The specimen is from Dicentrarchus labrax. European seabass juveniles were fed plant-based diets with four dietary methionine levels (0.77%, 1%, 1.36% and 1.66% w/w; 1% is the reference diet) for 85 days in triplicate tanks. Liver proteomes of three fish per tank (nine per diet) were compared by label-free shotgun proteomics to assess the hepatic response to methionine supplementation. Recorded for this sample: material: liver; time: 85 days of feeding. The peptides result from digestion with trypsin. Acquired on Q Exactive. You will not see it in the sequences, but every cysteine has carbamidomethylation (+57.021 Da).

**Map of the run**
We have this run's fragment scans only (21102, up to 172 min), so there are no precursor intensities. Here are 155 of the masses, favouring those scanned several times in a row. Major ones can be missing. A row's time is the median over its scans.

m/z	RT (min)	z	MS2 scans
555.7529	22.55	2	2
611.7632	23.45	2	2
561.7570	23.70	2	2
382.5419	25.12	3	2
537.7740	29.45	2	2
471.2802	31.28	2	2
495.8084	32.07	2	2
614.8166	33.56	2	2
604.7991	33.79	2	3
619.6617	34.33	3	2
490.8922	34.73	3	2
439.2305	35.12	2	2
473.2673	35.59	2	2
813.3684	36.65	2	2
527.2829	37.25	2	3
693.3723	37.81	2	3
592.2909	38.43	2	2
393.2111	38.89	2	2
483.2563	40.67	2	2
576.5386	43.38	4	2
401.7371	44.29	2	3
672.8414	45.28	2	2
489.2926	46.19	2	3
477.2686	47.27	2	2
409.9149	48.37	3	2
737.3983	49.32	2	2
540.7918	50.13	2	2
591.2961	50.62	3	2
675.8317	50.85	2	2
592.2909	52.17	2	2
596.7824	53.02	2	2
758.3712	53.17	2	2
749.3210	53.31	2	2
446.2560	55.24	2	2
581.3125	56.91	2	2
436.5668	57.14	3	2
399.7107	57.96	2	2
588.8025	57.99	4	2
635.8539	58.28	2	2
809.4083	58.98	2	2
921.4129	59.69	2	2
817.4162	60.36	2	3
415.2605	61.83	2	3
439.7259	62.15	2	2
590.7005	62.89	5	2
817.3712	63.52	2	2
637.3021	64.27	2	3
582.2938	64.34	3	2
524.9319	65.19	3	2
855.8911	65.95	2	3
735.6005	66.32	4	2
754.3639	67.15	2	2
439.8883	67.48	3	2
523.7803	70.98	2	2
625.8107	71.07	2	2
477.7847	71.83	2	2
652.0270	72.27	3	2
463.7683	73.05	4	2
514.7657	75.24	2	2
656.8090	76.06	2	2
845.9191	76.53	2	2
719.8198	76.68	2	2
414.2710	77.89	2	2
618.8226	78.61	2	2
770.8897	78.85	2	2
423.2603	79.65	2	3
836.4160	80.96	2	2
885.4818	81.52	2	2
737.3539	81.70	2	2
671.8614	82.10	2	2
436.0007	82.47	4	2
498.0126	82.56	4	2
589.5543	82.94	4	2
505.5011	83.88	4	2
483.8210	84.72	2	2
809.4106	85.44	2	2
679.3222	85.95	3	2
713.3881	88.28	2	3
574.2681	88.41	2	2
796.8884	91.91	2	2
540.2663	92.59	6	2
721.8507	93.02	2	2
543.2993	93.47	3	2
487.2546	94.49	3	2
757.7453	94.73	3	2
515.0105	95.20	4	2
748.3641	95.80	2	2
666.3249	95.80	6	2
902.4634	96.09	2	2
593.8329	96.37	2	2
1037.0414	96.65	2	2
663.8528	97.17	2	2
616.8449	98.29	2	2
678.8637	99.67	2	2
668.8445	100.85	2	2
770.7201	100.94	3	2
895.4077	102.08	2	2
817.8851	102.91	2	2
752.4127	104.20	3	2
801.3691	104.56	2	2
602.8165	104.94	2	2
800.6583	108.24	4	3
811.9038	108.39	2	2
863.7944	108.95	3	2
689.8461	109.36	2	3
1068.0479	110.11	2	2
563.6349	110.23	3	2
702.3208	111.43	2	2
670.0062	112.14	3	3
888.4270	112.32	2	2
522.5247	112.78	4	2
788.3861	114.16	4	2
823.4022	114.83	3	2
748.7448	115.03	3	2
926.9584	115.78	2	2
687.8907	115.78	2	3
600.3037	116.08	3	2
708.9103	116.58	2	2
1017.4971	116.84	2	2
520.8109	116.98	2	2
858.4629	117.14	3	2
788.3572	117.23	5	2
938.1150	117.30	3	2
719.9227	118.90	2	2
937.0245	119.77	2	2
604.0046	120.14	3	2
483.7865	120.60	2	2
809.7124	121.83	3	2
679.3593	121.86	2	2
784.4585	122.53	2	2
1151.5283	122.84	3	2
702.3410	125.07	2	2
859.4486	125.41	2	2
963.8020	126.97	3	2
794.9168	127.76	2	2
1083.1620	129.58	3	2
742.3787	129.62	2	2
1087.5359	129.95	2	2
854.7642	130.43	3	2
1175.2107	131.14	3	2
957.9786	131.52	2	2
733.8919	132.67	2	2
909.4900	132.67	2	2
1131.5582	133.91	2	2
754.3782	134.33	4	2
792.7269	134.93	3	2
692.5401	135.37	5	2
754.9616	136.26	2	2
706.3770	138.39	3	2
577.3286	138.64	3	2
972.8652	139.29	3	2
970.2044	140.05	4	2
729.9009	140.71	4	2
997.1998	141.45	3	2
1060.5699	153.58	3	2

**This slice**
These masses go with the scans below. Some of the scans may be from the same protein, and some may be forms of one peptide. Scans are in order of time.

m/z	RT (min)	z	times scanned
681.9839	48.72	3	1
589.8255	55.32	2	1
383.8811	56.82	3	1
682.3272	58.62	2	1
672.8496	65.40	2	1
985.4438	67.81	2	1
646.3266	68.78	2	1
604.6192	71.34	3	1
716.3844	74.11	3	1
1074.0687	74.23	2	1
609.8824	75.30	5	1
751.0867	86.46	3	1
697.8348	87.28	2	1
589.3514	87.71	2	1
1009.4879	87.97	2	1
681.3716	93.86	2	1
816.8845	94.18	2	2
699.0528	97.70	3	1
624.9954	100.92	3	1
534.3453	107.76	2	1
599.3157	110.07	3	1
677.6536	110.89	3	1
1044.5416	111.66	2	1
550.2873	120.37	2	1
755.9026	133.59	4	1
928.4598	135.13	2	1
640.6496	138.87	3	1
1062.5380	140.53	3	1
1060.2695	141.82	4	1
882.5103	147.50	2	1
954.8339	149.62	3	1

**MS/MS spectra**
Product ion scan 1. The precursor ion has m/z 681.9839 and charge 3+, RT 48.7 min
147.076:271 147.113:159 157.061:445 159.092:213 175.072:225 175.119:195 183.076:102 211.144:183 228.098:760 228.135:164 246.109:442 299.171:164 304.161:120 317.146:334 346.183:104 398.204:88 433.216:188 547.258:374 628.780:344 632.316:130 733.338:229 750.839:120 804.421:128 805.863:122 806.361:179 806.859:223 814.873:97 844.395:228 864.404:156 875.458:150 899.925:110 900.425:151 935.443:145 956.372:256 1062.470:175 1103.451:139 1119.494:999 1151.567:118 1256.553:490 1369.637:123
Ion assignments: [(175.119, "y1 +R"), (346.183, "y3 +GN"), (433.216, "y4 +S"), (547.258, "y5 +N"), (733.338, "y6 +W"), (1062.470, "y10"), (1119.494, "y11 +G"), (1256.553, "y12 +H"), (628.780, "y12^2+"), (1369.637, "y13 +L"), (750.839, "y14^2+ +M"), (814.873, "y15^2+ +Q"), (864.404, "y16^2+ +V"), (899.925, "y17^2+ +A"), (935.443, "y18^2+ +A"), (175.072, "b2 +SS"), (246.109, "b3 +A"), (317.146, "b4 +A"), (805.863, "y15-H2O^2+"), (157.061, "b2-H2O"), (228.098, "b3-H2O"), (398.204, "b5-H2O"), (147.076, "a2"), (228.135, "int(VQ)"), (299.171, "int(AVQ)"), (159.092, "immonium W"), (806.361, "y15-H2O^2+ isotope"), (806.859, "y15-H2O^2+ 2nd isotope"), (900.425, "y17^2+ isotope")]
Likeliest peptide: SSAAVQMLHGGGSQWNSGNR (0.99)
From: Carnitine O-acetyltransferase a (A0A8C4F0H7)

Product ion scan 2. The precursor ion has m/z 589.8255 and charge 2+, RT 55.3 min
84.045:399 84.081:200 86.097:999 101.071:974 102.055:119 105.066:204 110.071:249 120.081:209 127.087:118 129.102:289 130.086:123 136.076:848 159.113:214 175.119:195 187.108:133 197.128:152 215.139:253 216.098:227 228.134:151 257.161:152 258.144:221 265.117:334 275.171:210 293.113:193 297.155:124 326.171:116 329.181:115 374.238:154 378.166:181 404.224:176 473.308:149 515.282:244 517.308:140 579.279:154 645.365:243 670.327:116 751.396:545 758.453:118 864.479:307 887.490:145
Ion assignments: [(275.171, "y2 +QK"), (374.238, "y3 +V"), (473.308, "y4 +V"), (751.396, "y6 +YD"), (864.479, "y7 +L"), (187.108, "b2 +VS"), (129.102, "y1-H2O"), (130.086, "y1-NH3"), (257.161, "y2-H2O"), (258.144, "y2-NH3"), (297.155, "b3-H2O"), (159.113, "a2"), (329.181, "int(SQL)"), (378.166, "int(YDV)"), (84.045, "immonium Q-NH3"), (84.081, "immonium K-NH3"), (86.097, "immonium L/I"), (101.071, "immonium Q"), (136.076, "immonium Y")]
Likeliest peptide: VSQLYDVVQK (0.99)
From: Dynactin subunit 2 (DCTN2, E6ZF86)

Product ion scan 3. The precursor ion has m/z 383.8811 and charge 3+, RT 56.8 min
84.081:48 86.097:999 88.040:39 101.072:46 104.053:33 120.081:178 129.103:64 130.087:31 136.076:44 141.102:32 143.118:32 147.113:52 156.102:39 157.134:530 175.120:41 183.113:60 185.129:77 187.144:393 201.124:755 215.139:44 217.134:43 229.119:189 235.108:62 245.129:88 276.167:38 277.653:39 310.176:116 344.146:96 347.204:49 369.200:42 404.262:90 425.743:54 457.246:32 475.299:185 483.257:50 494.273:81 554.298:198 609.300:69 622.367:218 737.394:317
Ion assignments: [(147.113, "y1 +K"), (404.262, "y3 +TR"), (475.299, "y4 +A"), (622.367, "y5 +F"), (737.394, "y6 +D"), (369.200, "y6^2+"), (425.743, "y7^2+ +I"), (483.257, "y8^2+ +D"), (185.129, "b2 +AL"), (129.103, "y1-H2O"), (130.087, "y1-NH3"), (157.134, "a2"), (201.124, "int(LD-CO)"), (229.119, "int(LD)"), (344.146, "int(DID)"), (84.081, "immonium K-NH3"), (86.097, "immonium L/I"), (88.040, "immonium D"), (120.081, "immonium F")]
Likeliest peptide: ALDIDFATRK (0.99)
From: Cellular retinoic acid-binding protein 1 (RBP2, A0A8P4K162)

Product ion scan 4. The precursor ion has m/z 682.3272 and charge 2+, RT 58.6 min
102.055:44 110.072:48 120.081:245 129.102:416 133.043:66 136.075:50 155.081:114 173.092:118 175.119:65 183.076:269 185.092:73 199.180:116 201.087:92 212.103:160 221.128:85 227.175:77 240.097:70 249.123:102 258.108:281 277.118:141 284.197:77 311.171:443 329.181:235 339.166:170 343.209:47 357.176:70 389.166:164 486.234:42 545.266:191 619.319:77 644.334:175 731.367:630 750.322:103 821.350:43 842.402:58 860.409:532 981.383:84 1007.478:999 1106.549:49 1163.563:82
Ion assignments: [(389.166, "y4"), (545.266, "y5 +R"), (644.334, "y6 +V"), (731.367, "y7 +S"), (860.409, "y8 +E"), (1007.478, "y9 +F"), (1106.549, "y10 +V"), (1163.563, "y11 +G"), (201.087, "b2 +EA"), (258.108, "b3 +G"), (357.176, "b4 +V"), (842.402, "y8-H2O"), (183.076, "b2-H2O"), (240.097, "b3-H2O"), (339.166, "b4-H2O"), (486.234, "b5-H2O"), (102.055, "a1"), (173.092, "a2"), (329.181, "a4"), (185.092, "int(PS)"), (249.123, "int(FE-CO)"), (277.118, "int(FE)"), (343.209, "int(SVR)"), (120.081, "immonium F")]
Likeliest peptide: EAGVFESVRPSGE (0.99)
From: Cytochrome c oxidase subunit 6C (LOC127372514, A0A8P4GF47)

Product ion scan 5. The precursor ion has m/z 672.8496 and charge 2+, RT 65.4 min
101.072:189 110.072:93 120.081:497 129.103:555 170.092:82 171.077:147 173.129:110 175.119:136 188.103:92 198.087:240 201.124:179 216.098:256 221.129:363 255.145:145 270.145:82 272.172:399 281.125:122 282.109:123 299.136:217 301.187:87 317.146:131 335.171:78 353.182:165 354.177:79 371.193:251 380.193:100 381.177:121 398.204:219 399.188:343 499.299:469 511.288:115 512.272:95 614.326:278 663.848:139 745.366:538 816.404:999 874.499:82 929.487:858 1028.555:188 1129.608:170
Ion assignments: [(175.119, "y1 +R"), (272.172, "y2 +P"), (499.299, "y4 +QV"), (614.326, "y5 +D"), (745.366, "y6 +M"), (816.404, "y7 +A"), (929.487, "y8 +L"), (1028.555, "y9 +V"), (1129.608, "y10 +T"), (216.098, "b2 +QS"), (317.146, "b3 +T"), (255.145, "y2-NH3"), (198.087, "b2-H2O"), (299.136, "b3-H2O"), (398.204, "b4-H2O"), (399.188, "b4-NH3"), (511.288, "b5-H2O"), (512.272, "b5-NH3"), (101.072, "a1"), (188.103, "a2"), (663.848, "precursor-H2O^2+"), (173.129, "int(TV-CO)"), (201.124, "int(TV)")]
Likeliest peptide: QSTVLAMDQVPR (0.99)
From: NAD(P) transhydrogenase, mitochondrial (A0A8C4EZ45)

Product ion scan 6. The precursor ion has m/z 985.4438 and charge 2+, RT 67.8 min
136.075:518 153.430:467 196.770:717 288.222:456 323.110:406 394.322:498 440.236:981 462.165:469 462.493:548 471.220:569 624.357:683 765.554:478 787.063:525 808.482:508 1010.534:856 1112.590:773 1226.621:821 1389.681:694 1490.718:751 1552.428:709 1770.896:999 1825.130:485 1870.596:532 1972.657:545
Ion assignments: [(440.236, "y3 +HQR"), (624.357, "y5 +AL"), (808.482, "y7 +LA"), (1010.534, "y9 +SD"), (1226.621, "y11 +DT"), (1389.681, "y12 +Y"), (1490.718, "y13 +T"), (462.165, "b5-H2O"), (136.075, "immonium Y")]
Likeliest peptide: SDGGYTYDTSDLAALHQR (0.90)
From: Arginine--tRNA ligase, cytoplasmic (rars1, A0A8C4GW49)

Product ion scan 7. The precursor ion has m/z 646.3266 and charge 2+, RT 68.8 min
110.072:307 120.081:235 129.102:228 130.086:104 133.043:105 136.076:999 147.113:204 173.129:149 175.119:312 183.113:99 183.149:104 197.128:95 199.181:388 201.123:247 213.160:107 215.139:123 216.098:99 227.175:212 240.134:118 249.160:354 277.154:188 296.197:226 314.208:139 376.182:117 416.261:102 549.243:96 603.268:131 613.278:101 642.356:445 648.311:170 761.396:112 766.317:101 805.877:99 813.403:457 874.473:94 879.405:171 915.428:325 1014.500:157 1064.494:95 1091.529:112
Ion assignments: [(175.119, "y1 +R"), (549.243, "y4 +CVD"), (648.311, "y5 +V"), (761.396, "y6 +I"), (874.473, "y7 +L"), (1091.529, "y9 +GC"), (201.123, "b2 +VT"), (183.113, "b2-H2O"), (240.134, "b3-H2O"), (173.129, "a2"), (133.043, "immonium C(cam)")]
Likeliest peptide: VTGCLIVCVDR (0.99)
From: H/ACA ribonucleoprotein complex subunit DKC1 (dkc1, A0A8C4E0R6)

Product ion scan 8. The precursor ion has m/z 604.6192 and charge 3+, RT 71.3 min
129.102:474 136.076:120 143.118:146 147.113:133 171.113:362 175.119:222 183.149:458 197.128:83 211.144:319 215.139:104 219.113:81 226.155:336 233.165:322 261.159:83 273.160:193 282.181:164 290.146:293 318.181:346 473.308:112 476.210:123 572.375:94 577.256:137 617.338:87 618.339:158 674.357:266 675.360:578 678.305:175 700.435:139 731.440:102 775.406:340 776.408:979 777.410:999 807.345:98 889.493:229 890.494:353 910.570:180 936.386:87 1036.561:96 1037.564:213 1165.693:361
Ion assignments: [(175.119, "y1 +R"), (290.146, "y2 +D"), (476.210, "y4 +AD"), (577.256, "y5 +T"), (678.305, "y6 +T"), (807.345, "y7 +E"), (936.386, "y8 +E")]
Likeliest peptide: FKLNEPFEETTADDR (0.90)
From: Cellular retinoic acid-binding protein 1 (A0A8C4HPY6)
Looks chimeric with: VAFITGGGTGLGR (2+, m/z 603.34): b2 171.113, b3 318.181, y7 617.338, y8 674.357, y9 775.406

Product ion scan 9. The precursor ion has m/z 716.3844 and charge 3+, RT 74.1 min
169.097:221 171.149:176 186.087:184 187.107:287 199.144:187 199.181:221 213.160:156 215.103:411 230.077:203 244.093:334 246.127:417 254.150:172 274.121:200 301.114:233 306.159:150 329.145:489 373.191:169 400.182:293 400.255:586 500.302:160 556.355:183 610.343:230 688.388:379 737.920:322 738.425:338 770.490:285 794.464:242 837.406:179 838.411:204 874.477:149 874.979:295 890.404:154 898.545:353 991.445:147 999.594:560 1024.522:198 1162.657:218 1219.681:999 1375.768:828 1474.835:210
Ion assignments: [(400.255, "y4"), (556.355, "y5 +R"), (770.490, "y7 +TL"), (898.545, "y8 +Q"), (999.594, "y9 +T"), (500.302, "y9^2+"), (1162.657, "y10 +Y"), (1219.681, "y11 +G"), (610.343, "y11^2+"), (1375.768, "y13 +GV"), (688.388, "y13^2+"), (1474.835, "y14 +V"), (737.920, "y14^2+"), (794.464, "y15^2+ +L"), (874.477, "y16^2+ +C"), (215.103, "b2 +VD"), (329.145, "b3 +N"), (400.182, "b4 +A"), (187.107, "a2"), (186.087, "int(NA)"), (213.160, "int(LV)"), (230.077, "int(DN)"), (246.127, "int(CL-CO)"), (254.150, "int(PGV)"), (274.121, "int(CL)"), (301.114, "int(DNA)"), (373.191, "int(CLV)"), (738.425, "y14^2+ isotope"), (874.979, "y16^2+ isotope")]
Likeliest peptide: VDNACLVGVGYTQTLRPGVK (0.99)
From: Non-selective voltage-gated ion channel VDAC3 (vdac3, A0A8C4EDF4)

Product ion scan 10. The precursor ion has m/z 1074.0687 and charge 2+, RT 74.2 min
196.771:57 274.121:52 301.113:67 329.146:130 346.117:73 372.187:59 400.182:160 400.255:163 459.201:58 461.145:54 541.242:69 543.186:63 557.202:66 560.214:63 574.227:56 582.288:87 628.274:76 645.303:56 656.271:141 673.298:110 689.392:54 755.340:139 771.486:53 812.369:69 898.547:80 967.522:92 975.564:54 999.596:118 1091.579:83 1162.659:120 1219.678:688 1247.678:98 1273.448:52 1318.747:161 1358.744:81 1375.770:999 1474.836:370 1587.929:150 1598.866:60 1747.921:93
The same neutral mass as scan 9, in a different charge state and at about the same time. Shared peaks include that scan's b4, y4, y8, y9, y10, y11, y13 and y14.
Ion assignments: [(400.255, "y4"), (898.547, "y8"), (999.596, "y9 +T"), (1162.659, "y10 +Y"), (1219.678, "y11 +G"), (1318.747, "y12 +V"), (1375.770, "y13 +G"), (1474.836, "y14 +V"), (1587.929, "y15 +L"), (329.146, "b3 +VDN"), (400.182, "b4 +A"), (560.214, "b5 +C"), (673.298, "b6 +L"), (1358.744, "y13-NH3"), (543.186, "b5-NH3"), (656.271, "b6-NH3"), (755.340, "b7-NH3"), (372.187, "a4"), (645.303, "a6"), (274.121, "int(CL)"), (301.113, "int(DNA)"), (346.117, "int(NAC)"), (459.201, "int(NACL)"), (461.145, "int(DNAC)")]
Likeliest peptide: VDNACLVGVGYTQTLRPGVK (0.99)
From: Non-selective voltage-gated ion channel VDAC3 (vdac3, A0A8C4EDF4)

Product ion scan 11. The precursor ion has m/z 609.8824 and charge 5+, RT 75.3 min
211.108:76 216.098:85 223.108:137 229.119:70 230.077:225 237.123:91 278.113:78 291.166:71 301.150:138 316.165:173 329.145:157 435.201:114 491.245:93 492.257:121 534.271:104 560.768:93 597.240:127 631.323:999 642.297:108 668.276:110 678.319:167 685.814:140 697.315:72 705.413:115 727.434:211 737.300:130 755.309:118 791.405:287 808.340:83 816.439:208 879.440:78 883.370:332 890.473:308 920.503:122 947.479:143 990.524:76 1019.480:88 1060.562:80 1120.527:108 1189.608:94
Ion assignments: [(435.201, "y3 +MER"), (534.271, "y4 +V"), (631.323, "y5 +P"), (316.165, "y5^2+"), (816.439, "y7 +GK"), (947.479, "y8 +M"), (1060.562, "y9 +I"), (1189.608, "y10 +E"), (597.240, "b5"), (668.276, "b6 +A"), (755.309, "b7 +S"), (883.370, "b9 +AG"), (737.300, "b7-H2O"), (808.340, "b8-H2O"), (216.098, "int(SAG)"), (278.113, "int(YN)")]
Likeliest peptide: ASWHDASAGYNETDTHLEIMGKPVMER (0.90)
From: Guanidinoacetate N-methyltransferase (gamt, A0A8C4I4X9)

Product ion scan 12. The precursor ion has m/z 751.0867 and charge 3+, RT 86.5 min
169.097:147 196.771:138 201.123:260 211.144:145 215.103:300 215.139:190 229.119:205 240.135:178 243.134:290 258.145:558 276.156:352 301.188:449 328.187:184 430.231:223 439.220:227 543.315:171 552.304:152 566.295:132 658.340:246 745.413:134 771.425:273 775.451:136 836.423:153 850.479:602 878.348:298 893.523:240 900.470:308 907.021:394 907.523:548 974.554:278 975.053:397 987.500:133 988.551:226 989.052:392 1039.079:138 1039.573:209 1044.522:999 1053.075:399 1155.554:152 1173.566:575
Ion assignments: [(276.156, "y2 +EK"), (439.220, "y3 +Y"), (552.304, "y4 +L"), (907.523, "y7 +IIE"), (775.451, "b6"), (850.479, "b14^2+"), (907.021, "b15^2+ +L"), (988.551, "b16^2+ +Y"), (1053.075, "b17^2+ +E"), (258.145, "y2-H2O"), (1039.079, "y17-H2O^2+"), (745.413, "precursor-NH3^3+"), (430.231, "int(LQST)"), (989.052, "b16^2+ isotope"), (1039.573, "y17-H2O^2+ isotope")]
Likeliest peptide: RIQTYLQSTRPIIELYEK (0.90)
From: UMP-CMP kinase (CMPK1, A0A8P4K2R7)

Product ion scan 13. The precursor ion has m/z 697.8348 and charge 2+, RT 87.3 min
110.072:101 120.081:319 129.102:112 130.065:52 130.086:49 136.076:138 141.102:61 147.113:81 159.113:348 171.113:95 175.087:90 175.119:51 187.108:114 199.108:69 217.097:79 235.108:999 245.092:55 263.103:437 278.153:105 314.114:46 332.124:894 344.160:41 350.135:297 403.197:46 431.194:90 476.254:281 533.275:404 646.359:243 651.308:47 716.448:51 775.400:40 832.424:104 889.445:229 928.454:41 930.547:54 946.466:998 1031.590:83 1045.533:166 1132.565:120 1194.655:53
Ion assignments: [(147.113, "y1 +K"), (278.153, "y2 +M"), (476.254, "y4 +PT"), (533.275, "y5 +G"), (646.359, "y6 +L"), (775.400, "y7 +E"), (832.424, "y8 +G"), (889.445, "y9 +G"), (946.466, "y10 +G"), (1045.533, "y11 +V"), (1132.565, "y12 +S"), (263.103, "b2 +DF"), (350.135, "b3 +S"), (129.102, "y1-H2O"), (130.086, "y1-NH3"), (928.454, "y10-H2O"), (245.092, "b2-H2O"), (332.124, "b3-H2O"), (431.194, "b4-H2O"), (235.108, "a2"), (159.113, "int(SV-CO)"), (171.113, "int(LG)"), (187.108, "int(SV)"), (199.108, "int(PT)"), (120.081, "immonium F")]
Likeliest peptide: DFSVGGGELGPTMK (0.99)
From: long-chain-fatty-acid--CoA ligase (A0A8C4IAZ8)

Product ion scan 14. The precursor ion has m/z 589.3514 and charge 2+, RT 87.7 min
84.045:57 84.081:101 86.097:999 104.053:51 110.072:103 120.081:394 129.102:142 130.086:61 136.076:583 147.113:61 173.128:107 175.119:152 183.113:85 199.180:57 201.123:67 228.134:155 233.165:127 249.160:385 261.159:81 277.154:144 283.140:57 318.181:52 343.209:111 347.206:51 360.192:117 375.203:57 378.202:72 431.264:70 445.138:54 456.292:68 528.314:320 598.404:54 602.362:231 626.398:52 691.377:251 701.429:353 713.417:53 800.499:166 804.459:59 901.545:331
Ion assignments: [(175.119, "y1 +R"), (602.362, "y5"), (701.429, "y6 +V"), (800.499, "y7 +V"), (901.545, "y8 +T"), (277.154, "b2 +LY"), (378.202, "b3 +T"), (360.192, "b3-H2O"), (249.160, "a2"), (173.128, "int(TV-CO)"), (183.113, "int(TV-H2O)"), (201.123, "int(TV)"), (84.045, "immonium Q-NH3"), (86.097, "immonium L/I"), (136.076, "immonium Y")]
Likeliest peptide: LYTVVSQLVR (0.99)
From: ubiquitinyl hydrolase 1 (usp9, A0A8C4GNU2)

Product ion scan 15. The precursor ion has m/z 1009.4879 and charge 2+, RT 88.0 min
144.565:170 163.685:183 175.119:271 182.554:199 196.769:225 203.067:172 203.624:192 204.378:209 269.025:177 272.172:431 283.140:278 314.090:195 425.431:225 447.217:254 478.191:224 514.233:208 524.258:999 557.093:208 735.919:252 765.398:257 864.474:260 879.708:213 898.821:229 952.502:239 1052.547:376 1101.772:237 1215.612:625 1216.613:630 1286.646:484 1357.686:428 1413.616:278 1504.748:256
Ion assignments: [(175.119, "y1 +R"), (524.258, "y4 +PHD"), (765.398, "y6 +LQ"), (864.474, "y7 +V"), (1052.547, "y9 +TS"), (1215.612, "y10 +Y"), (1286.646, "y11 +A"), (1357.686, "y12 +A"), (1504.748, "y13 +F"), (514.233, "b6"), (283.140, "int(PAN)"), (1216.613, "y10 isotope")]
Likeliest peptide: SGSPANFAAYTSVLQPHDR (0.99)
From: glycine hydroxymethyltransferase (LOC127377667, A0A8C4H6A7)

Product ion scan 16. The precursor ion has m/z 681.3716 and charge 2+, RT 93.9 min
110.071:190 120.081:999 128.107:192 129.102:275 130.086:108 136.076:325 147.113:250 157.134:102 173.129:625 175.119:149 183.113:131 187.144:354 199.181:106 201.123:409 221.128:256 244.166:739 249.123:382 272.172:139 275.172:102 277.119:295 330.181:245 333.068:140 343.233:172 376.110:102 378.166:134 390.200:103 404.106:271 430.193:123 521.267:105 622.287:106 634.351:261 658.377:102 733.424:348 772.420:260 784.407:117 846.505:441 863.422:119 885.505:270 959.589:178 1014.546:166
Ion assignments: [(147.113, "y1 +K"), (244.166, "y2 +P"), (343.233, "y3 +V"), (658.377, "y6 +TDV"), (772.420, "y7 +N"), (885.505, "y8 +L"), (1014.546, "y9 +E"), (201.123, "b2 +VT"), (129.102, "y1-H2O"), (130.086, "y1-NH3"), (183.113, "b2-H2O"), (330.181, "b3-H2O"), (173.129, "a2"), (221.128, "int(TF-CO)"), (249.123, "int(TF)"), (277.119, "int(FE)"), (378.166, "int(TFE)"), (390.200, "int(FEL)"), (430.193, "int(NTDV)"), (120.081, "immonium F")]
Likeliest peptide: VTFELNTDVVPK (0.99)
From: Peptidyl-prolyl cis-trans isomerase (LOC127373105, A0A8C4HRW5)

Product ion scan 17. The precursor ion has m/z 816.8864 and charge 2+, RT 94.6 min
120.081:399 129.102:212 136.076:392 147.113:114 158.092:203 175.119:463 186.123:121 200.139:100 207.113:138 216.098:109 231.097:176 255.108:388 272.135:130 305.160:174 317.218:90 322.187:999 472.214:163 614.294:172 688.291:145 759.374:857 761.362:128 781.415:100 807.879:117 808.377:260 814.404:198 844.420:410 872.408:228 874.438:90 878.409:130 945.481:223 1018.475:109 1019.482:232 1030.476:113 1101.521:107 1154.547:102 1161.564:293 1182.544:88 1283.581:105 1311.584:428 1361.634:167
Ion assignments: no assignments
Likeliest peptide: unidentified

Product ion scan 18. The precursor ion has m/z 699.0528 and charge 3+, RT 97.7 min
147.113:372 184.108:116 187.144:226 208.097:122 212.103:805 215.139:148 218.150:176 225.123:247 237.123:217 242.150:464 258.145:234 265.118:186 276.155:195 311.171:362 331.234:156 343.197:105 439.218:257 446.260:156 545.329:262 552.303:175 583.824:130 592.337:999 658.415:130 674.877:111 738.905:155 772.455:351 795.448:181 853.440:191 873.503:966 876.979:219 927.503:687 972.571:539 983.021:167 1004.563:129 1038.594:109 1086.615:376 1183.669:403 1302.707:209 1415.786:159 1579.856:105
Against scan 12, the neutral mass is about 156.10 Da lighter. Recurring here: that scan's y2, y3 and y4.
Ion assignments: [(147.113, "y1 +K"), (276.155, "y2 +E"), (439.218, "y3 +Y"), (552.303, "y4 +L"), (1004.563, "y8"), (674.877, "y11^2+ +STR"), (738.905, "y12^2+ +Q"), (795.448, "y13^2+ +L"), (876.979, "y14^2+ +Y"), (927.503, "y15^2+ +T"), (242.150, "b2 +IQ"), (343.197, "b3 +T"), (258.145, "y2-H2O"), (983.021, "y16-NH3^2+"), (225.123, "b2-NH3")]
Likeliest peptide: IQTYLQSTRPIIELYEK (0.99)
From: UMP-CMP kinase (CMPK1, A0A8P4K2R7)

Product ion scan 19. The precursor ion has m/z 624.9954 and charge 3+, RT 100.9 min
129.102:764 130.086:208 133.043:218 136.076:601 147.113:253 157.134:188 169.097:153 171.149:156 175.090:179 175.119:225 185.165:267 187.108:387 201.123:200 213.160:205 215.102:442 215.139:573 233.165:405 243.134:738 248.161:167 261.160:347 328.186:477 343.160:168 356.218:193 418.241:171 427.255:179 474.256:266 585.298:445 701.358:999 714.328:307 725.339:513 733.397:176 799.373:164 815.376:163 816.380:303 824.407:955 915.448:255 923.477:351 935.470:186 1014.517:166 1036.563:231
Ion assignments: [(147.113, "y1 +K"), (418.241, "y3 +DR"), (701.358, "y6 +PAD"), (816.380, "y7 +D"), (915.448, "y8 +V"), (1014.517, "y9 +V"), (243.134, "b2 +IE"), (356.218, "b3 +L"), (129.102, "y1-H2O"), (130.086, "y1-NH3"), (215.139, "a2"), (328.186, "int(EVV)"), (343.160, "int(GGEV)")]
Likeliest peptide: IELFIGGEVVDPADDRK (0.99)
From: ubiquitinyl hydrolase 1 (usp9, A0A8C4GNU2)

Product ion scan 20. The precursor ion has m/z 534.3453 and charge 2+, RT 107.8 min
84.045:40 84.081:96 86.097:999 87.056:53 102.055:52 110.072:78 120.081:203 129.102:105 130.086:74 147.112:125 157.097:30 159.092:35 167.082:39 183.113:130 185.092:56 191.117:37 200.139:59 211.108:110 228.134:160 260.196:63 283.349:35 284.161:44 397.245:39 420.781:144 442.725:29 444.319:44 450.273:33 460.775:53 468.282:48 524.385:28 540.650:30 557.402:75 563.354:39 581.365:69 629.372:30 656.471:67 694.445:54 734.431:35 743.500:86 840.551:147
Ion assignments: [(147.112, "y1 +K"), (260.196, "y2 +L"), (444.319, "y4 +AL"), (557.402, "y5 +L"), (656.471, "y6 +V"), (743.500, "y7 +S"), (840.551, "y8 +P"), (420.781, "y8^2+"), (228.134, "b2 +IN"), (129.102, "y1-H2O"), (130.086, "y1-NH3"), (211.108, "b2-NH3"), (200.139, "a2"), (157.097, "int(PS-CO)"), (167.082, "int(PS-H2O)"), (185.092, "int(PS)"), (284.161, "int(PSV)"), (397.245, "int(PSVL)"), (468.282, "int(PSVLA)"), (581.365, "int(PSVLAL)"), (84.081, "immonium K-NH3"), (86.097, "immonium L/I"), (87.056, "immonium N")]
Likeliest peptide: INPSVLALLK (0.99)
From: NADH dehydrogenase [ubiquinone] 1 alpha subcomplex assembly factor 3 (ndufaf3, A0A8P4GFA8)

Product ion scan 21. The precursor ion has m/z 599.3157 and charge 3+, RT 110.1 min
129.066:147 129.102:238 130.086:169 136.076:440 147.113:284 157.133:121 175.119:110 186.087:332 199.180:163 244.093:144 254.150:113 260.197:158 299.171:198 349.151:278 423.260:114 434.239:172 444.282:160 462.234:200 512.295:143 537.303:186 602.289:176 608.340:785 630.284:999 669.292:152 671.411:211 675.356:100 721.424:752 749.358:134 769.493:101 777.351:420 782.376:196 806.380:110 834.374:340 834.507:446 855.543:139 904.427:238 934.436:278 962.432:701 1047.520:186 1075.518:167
Ion assignments: [(147.113, "y1 +K"), (260.197, "y2 +I"), (423.260, "y3 +Y"), (537.303, "y4 +N"), (608.340, "y5 +A"), (721.424, "y6 +I"), (834.507, "y7 +L"), (630.284, "b6"), (777.351, "b7 +F"), (834.374, "b8 +G"), (962.432, "b9 +Q"), (1075.518, "b10 +L"), (129.102, "y1-H2O"), (130.086, "y1-NH3"), (602.289, "a6"), (749.358, "a7"), (806.380, "a8"), (934.436, "a9"), (1047.520, "a10"), (186.087, "int(GQ)"), (299.171, "int(GQL)"), (349.151, "int(ANY)"), (462.234, "int(IANY)"), (136.076, "immonium Y")]
Likeliest peptide: AREGSEFGQLIANYIK (0.99)
From: UMP-CMP kinase (CMPK1, A0A8P4K2R7)

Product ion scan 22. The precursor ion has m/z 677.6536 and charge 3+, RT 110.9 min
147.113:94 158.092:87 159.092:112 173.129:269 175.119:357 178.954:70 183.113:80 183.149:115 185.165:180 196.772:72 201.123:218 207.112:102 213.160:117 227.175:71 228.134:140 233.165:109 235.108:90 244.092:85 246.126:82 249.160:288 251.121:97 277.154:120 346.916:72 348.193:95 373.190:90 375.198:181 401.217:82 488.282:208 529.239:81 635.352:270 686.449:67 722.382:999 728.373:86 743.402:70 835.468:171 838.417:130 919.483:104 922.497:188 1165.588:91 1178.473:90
Ion assignments: [(175.119, "y1 +R"), (375.198, "y3 +AE"), (488.282, "y4 +L"), (635.352, "y5 +F"), (722.382, "y6 +S"), (835.468, "y7 +I"), (922.497, "y8 +S"), (1165.588, "y10 +DQ"), (277.154, "b2 +YI"), (158.092, "y1-NH3"), (1178.473, "b12-H2O"), (249.160, "a2"), (173.129, "int(SI-CO)"), (183.113, "int(SI-H2O)"), (201.123, "int(SI)"), (207.112, "int(SF-CO)"), (235.108, "int(SF)"), (244.092, "int(DQ)"), (348.193, "int(ISF)")]
Likeliest peptide: YIGTEGGGMDQSISFLAER (0.99)
From: N-acetylgalactosamine kinase (galk2, A0A8C4EIR2)

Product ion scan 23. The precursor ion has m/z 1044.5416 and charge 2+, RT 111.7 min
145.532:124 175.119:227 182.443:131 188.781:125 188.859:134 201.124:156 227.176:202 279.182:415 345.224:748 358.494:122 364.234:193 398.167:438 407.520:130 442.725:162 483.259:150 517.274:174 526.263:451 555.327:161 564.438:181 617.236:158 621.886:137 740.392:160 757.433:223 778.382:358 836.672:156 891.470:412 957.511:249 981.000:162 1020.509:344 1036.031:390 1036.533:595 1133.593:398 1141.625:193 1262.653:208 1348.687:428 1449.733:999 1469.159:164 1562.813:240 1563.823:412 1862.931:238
Ion assignments: [(175.119, "y1 +R"), (345.224, "y3 +LG"), (517.274, "y5 +GD"), (778.382, "y7 +NF"), (891.470, "y8 +I"), (1020.509, "y9 +E"), (1133.593, "y10 +L"), (1348.687, "y12 +SQ"), (1449.733, "y13 +T"), (1562.813, "y14 +I"), (1862.931, "y17 +AND"), (526.263, "b5"), (740.392, "b7 +IT"), (279.182, "b3-H2O"), (1036.031, "precursor-NH3^2+"), (398.167, "int(PAND)"), (1036.533, "precursor-NH3^2+ isotope"), (1563.823, "y14 isotope")]
Likeliest peptide: KPANDITSQLEINFGDLGR (0.99)
From: SERPINE1 mRNA binding protein 1a (serbp1a, A0A8C4HD50)

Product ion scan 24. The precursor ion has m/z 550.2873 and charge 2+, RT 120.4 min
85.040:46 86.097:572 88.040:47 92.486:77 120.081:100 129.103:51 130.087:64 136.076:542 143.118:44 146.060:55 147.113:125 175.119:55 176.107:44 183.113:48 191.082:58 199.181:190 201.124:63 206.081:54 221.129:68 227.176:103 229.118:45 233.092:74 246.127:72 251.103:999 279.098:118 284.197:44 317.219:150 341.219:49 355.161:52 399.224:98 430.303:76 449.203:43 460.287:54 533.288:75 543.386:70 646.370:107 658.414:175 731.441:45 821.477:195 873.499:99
Ion assignments: [(147.113, "y1 +K"), (317.219, "y3 +GI"), (430.303, "y4 +L"), (543.386, "y5 +I"), (658.414, "y6 +D"), (821.477, "y7 +Y"), (279.098, "b2 +DY"), (129.103, "y1-H2O"), (130.087, "y1-NH3"), (88.040, "a1"), (251.103, "a2"), (199.181, "int(IL-CO)"), (201.124, "int(DI-CO)"), (227.176, "int(IL)"), (229.118, "int(DI)"), (284.197, "int(ILG)"), (399.224, "int(DILG)"), (86.097, "immonium L/I"), (136.076, "immonium Y")]
Likeliest peptide: DYYDILGIK (0.99)
From: J domain-containing protein (dnajb1b, A0A8C4HUC4)

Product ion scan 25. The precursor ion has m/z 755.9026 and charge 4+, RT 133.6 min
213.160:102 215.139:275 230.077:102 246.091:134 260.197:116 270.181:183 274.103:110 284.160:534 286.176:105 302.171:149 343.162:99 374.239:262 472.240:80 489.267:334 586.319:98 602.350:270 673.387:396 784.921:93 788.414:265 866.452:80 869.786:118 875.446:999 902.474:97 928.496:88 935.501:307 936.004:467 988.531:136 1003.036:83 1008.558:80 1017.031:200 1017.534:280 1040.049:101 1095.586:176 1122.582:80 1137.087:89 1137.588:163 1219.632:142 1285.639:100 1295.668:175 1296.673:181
Ion assignments: [(260.197, "y2 +IK"), (374.239, "y3 +N"), (489.267, "y4 +D"), (602.350, "y5 +I"), (673.387, "y6 +A"), (788.414, "y7 +D"), (875.446, "y8 +S"), (988.531, "y9 +L"), (1040.049, "y18^2+"), (1137.087, "y20^2+ +GH"), (302.171, "b3 +TTV"), (935.501, "b17^2+"), (1017.031, "b18^2+ +Y"), (472.240, "y4-NH3"), (284.160, "b3-H2O"), (213.160, "int(VL)"), (230.077, "int(DN)"), (270.181, "int(VLG)"), (274.103, "int(SDA)"), (343.162, "int(IDN)"), (936.004, "b17^2+ isotope"), (1017.534, "b18^2+ isotope"), (1137.588, "y20^2+ isotope")]
Likeliest peptide: TTVLGLYGHYIRPQVGNYLSDAIDNIK (0.90)
From: Apolipoprotein A-II (apoa2, A0A8C4DAE6)

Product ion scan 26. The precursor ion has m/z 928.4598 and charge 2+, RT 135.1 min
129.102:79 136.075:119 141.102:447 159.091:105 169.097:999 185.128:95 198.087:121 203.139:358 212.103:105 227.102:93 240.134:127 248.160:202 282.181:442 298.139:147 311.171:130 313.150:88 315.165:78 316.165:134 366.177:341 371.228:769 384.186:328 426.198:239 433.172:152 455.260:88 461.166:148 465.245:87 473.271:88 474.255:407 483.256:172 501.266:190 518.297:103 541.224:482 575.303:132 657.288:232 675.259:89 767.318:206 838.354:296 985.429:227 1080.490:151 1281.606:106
Ion assignments: [(203.139, "y2 +LA"), (371.228, "y4 +PA"), (518.297, "y5 +F"), (315.165, "b4"), (501.266, "b6 +SV"), (185.128, "y2-H2O"), (198.087, "b3-H2O"), (384.186, "b5-H2O"), (483.256, "b6-H2O"), (473.271, "a6"), (282.181, "int(PAL)"), (298.139, "int(PEA)"), (311.171, "int(VPN)"), (316.165, "int(AFP)"), (426.198, "int(PNVD)"), (541.224, "int(PNVDD)")]
Likeliest peptide: ASGVSVPNVDDPEAFPALA (0.90)
From: a variant or close relative of SERPINE1 mRNA binding protein 1a (serbp1a, A0A8C4HD50)

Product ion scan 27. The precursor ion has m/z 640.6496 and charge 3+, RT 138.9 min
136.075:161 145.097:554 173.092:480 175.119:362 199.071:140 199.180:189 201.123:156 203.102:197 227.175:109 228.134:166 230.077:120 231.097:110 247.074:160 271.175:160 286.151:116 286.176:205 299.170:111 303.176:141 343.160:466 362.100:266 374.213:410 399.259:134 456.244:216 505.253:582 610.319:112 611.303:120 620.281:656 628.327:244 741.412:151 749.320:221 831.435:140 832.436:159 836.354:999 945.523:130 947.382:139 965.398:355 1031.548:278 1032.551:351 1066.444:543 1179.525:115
Ion assignments: [(175.119, "y1 +R"), (303.176, "y2 +Q"), (374.213, "y3 +A"), (505.253, "y4 +M"), (620.281, "y5 +D"), (749.320, "y6 +E"), (836.354, "y7 +S"), (965.398, "y8 +E"), (1066.444, "y9 +T"), (1179.525, "y10 +L"), (173.092, "b2 +TA"), (286.176, "b3 +L"), (399.259, "b4 +L"), (628.327, "b6 +ND"), (741.412, "b7 +L"), (286.151, "y2-NH3"), (947.382, "y8-H2O"), (610.319, "b6-H2O"), (611.303, "b6-NH3"), (145.097, "a2"), (199.180, "int(LL-CO)"), (203.102, "int(TE-CO)"), (227.175, "int(LL)"), (228.134, "int(LN)"), (230.077, "int(ND)"), (231.097, "int(TE)"), (247.074, "int(DM)"), (343.160, "int(LND)"), (456.244, "int(LLND)")]
Likeliest peptide: TALLNDLLTESEDMAQR (0.99)
From: Dynamin-1-like protein (dnm1l, A0A8C4IMG3)

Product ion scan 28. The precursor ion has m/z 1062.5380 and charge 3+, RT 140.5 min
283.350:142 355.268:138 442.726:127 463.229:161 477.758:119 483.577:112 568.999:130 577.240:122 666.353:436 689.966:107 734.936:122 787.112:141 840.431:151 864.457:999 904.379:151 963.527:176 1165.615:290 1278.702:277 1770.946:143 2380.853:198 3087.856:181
Ion assignments: [(666.353, "y6"), (864.457, "y8 +PT"), (963.527, "y9 +V"), (1165.615, "y11 +TT"), (1278.702, "y12 +I"), (840.431, "b9-NH3"), (463.229, "int(PHLD)")]
Likeliest peptide: VGLLSMANAGPNTN[Deamidated]GSQFFITTVPTPHLDGK (0.40); or VGLLSMANAGPN[Deamidated]TNGSQFFITTVPTPHLDGK (0.10); or VGLLSMAN[Deamidated]AGPNTNGSQFFITTVPTPHLDGK (0.05)
From: Peptidyl-prolyl cis-trans isomerase D (ppid, A0A8P4K9Z1), if the peptide is right

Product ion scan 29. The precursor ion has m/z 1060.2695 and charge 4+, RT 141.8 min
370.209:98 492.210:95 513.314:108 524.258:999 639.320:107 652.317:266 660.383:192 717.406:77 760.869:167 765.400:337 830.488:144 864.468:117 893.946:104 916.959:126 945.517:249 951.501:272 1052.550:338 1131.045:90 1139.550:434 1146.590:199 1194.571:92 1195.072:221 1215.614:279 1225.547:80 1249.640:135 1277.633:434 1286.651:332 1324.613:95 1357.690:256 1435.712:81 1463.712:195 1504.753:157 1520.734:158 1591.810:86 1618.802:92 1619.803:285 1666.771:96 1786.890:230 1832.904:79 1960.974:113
Relative to scan 15, this peptide measures about 2220.09 Da heavier. The peaks in common include that scan's y4, y6, y7, y9, y10, y11, y12 and y13.
Ion assignments: [(524.258, "y4"), (652.317, "y5 +Q"), (765.400, "y6 +L"), (864.468, "y7 +V"), (951.501, "y8 +S"), (1052.550, "y9 +T"), (1215.614, "y10 +Y"), (1286.651, "y11 +A"), (1357.690, "y12 +A"), (1504.753, "y13 +F"), (1618.802, "y14 +N"), (1786.890, "y16 +PA"), (893.946, "y16^2+"), (1139.550, "y21^2+"), (513.314, "b5"), (660.383, "b6 +F"), (717.406, "b7 +G"), (830.488, "b8 +L"), (945.517, "b9 +D"), (1146.590, "b11 +SN"), (1277.633, "b12 +M"), (639.320, "b12^2+"), (1463.712, "b13 +W"), (1520.734, "b14 +G"), (760.869, "b14^2+"), (1619.803, "b15 +V"), (1832.904, "b17 +NV"), (916.959, "b17^2+"), (1960.974, "b18 +Q"), (1131.045, "y21-NH3^2+"), (1194.571, "y22-H2O^2+"), (1195.072, "y22-NH3^2+"), (1249.640, "a12"), (1435.712, "a13"), (1591.810, "a15"), (370.209, "int(GVNV)"), (492.210, "int(PYSGS)")]
Likeliest peptide: RALTAFGLDSNMWGVNVQPYSGSPANFAAYTSVLQPHDR (0.99)
From: glycine hydroxymethyltransferase (LOC127377667, A0A8C4H6A7)

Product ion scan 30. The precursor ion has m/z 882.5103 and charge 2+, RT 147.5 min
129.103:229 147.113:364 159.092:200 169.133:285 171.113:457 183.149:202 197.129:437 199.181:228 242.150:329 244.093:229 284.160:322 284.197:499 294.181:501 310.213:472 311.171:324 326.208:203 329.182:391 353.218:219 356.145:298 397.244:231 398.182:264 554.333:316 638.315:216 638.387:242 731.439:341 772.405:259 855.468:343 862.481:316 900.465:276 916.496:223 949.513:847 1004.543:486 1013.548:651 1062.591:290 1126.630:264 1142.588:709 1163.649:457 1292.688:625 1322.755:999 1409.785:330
Ion assignments: [(147.113, "y1 +K"), (294.181, "y2 +F"), (554.333, "y4 +FI"), (772.405, "y6 +SM"), (900.465, "y7 +Q"), (1013.548, "y8 +L"), (1126.630, "y9 +I"), (1322.755, "y11 +PV"), (1409.785, "y12 +S"), (171.113, "b2 +LG"), (284.197, "b3 +L"), (638.387, "b7"), (129.103, "y1-H2O"), (242.150, "int(GLA)"), (284.160, "int(SPV)"), (310.213, "int(PVI)"), (311.171, "int(LQS-H2O)"), (329.182, "int(LQS)"), (397.244, "int(SPVI)")]
Likeliest peptide: LGLASPVILQSMFIFK (0.99)
From: Phytanoyl-CoA dioxygenase domain-containing protein 1 (A0A8C4IE18)

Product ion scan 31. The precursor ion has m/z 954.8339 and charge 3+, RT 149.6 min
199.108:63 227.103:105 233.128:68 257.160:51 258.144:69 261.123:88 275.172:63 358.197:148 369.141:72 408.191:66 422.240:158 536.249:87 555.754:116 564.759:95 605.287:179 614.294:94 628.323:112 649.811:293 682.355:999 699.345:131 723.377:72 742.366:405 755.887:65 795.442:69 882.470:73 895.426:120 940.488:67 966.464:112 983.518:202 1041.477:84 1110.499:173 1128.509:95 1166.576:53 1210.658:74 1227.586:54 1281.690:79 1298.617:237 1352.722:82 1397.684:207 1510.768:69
Ion assignments: no assignments
Likeliest peptide: unassigned

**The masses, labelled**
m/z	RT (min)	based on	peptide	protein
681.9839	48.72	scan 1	SSAAVQMLHGGGSQWNSGNR	Carnitine O-acetyltransferase a (A0A8C4F0H7)
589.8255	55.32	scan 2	VSQLYDVVQK	DCTN2
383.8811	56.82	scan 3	ALDIDFATRK	RBP2
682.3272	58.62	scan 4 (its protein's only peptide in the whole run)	EAGVFESVRPSGE	Cytochrome c oxidase subunit 6C (A0A8P4GF47) (rests on one peptide)
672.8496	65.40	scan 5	QSTVLAMDQVPR	NAD(P) transhydrogenase, mitochondrial (A0A8C4EZ45)
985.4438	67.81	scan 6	SDGGYTYDTSDLAALHQR	rars1
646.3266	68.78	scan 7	VTGCLIVCVDR	dkc1
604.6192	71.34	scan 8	FKLNEPFEETTADDR	Cellular retinoic acid-binding protein 1 (A0A8C4HPY6)
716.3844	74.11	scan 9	VDNACLVGVGYTQTLRPGVK	vdac3
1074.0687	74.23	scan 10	VDNACLVGVGYTQTLRPGVK	vdac3
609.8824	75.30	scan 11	ASWHDASAGYNETDTHLEIMGKPVMER	gamt
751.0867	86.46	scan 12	RIQTYLQSTRPIIELYEK	CMPK1
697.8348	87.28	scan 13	DFSVGGGELGPTMK	long-chain-fatty-acid--CoA ligase (A0A8C4IAZ8)
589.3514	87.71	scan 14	LYTVVSQLVR	usp9
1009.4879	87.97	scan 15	SGSPANFAAYTSVLQPHDR	glycine hydroxymethyltransferase (A0A8C4H6A7)
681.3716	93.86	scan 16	VTFELNTDVVPK	Peptidyl-prolyl cis-trans isomerase (A0A8C4HRW5)
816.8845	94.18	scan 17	unlabelled	-
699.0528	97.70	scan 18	IQTYLQSTRPIIELYEK	CMPK1
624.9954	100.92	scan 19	IELFIGGEVVDPADDRK	usp9
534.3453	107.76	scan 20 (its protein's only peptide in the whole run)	INPSVLALLK	ndufaf3 (rests on one peptide)
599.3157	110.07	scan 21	AREGSEFGQLIANYIK	CMPK1
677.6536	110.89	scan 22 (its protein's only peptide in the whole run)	YIGTEGGGMDQSISFLAER	galk2 (rests on one peptide)
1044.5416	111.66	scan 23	KPANDITSQLEINFGDLGR	serbp1a
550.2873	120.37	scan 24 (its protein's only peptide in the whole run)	DYYDILGIK	dnajb1b (rests on one peptide)
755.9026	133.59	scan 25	TTVLGLYGHYIRPQVGNYLSDAIDNIK	apoa2
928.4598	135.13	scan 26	ASGVSVPNVDDPEAFPALA	a variant or close relative of serbp1a
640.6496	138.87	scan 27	TALLNDLLTESEDMAQR	dnm1l
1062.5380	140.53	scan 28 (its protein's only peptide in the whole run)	VGLLSMANAGPNTN[Deamidated]GSQFFITTVPTPHLDGK (only a guess)	ppid, if the peptide is right (rests on one peptide)
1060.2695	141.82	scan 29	RALTAFGLDSNMWGVNVQPYSGSPANFAAYTSVLQPHDR	glycine hydroxymethyltransferase (A0A8C4H6A7)
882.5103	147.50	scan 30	LGLASPVILQSMFIFK	Phytanoyl-CoA dioxygenase domain-containing protein 1 (A0A8C4IE18)
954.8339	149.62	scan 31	unlabelled	-

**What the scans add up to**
- Scans 12, 18 and 21: 3 peptides of UMP-CMP kinase (CMPK1, A0A8P4K2R7). These scans cover residues 66-81 and 174-191 of its 219 residues.
- Scans 14 and 19: 2 peptides of ubiquitinyl hydrolase 1 (usp9, A0A8C4GNU2). These scans cover residues 934-950 and 2233-2242 of its 2605 residues.
- Scans 15 and 29: 2 peptides of glycine hydroxymethyltransferase (LOC127377667, A0A8C4H6A7). These scans cover residues 121-159 of its 502 residues.
- Scans 23 and 26: 2 peptides of SERPINE1 mRNA binding protein 1a (serbp1a, A0A8C4HD50) or of its close relatives.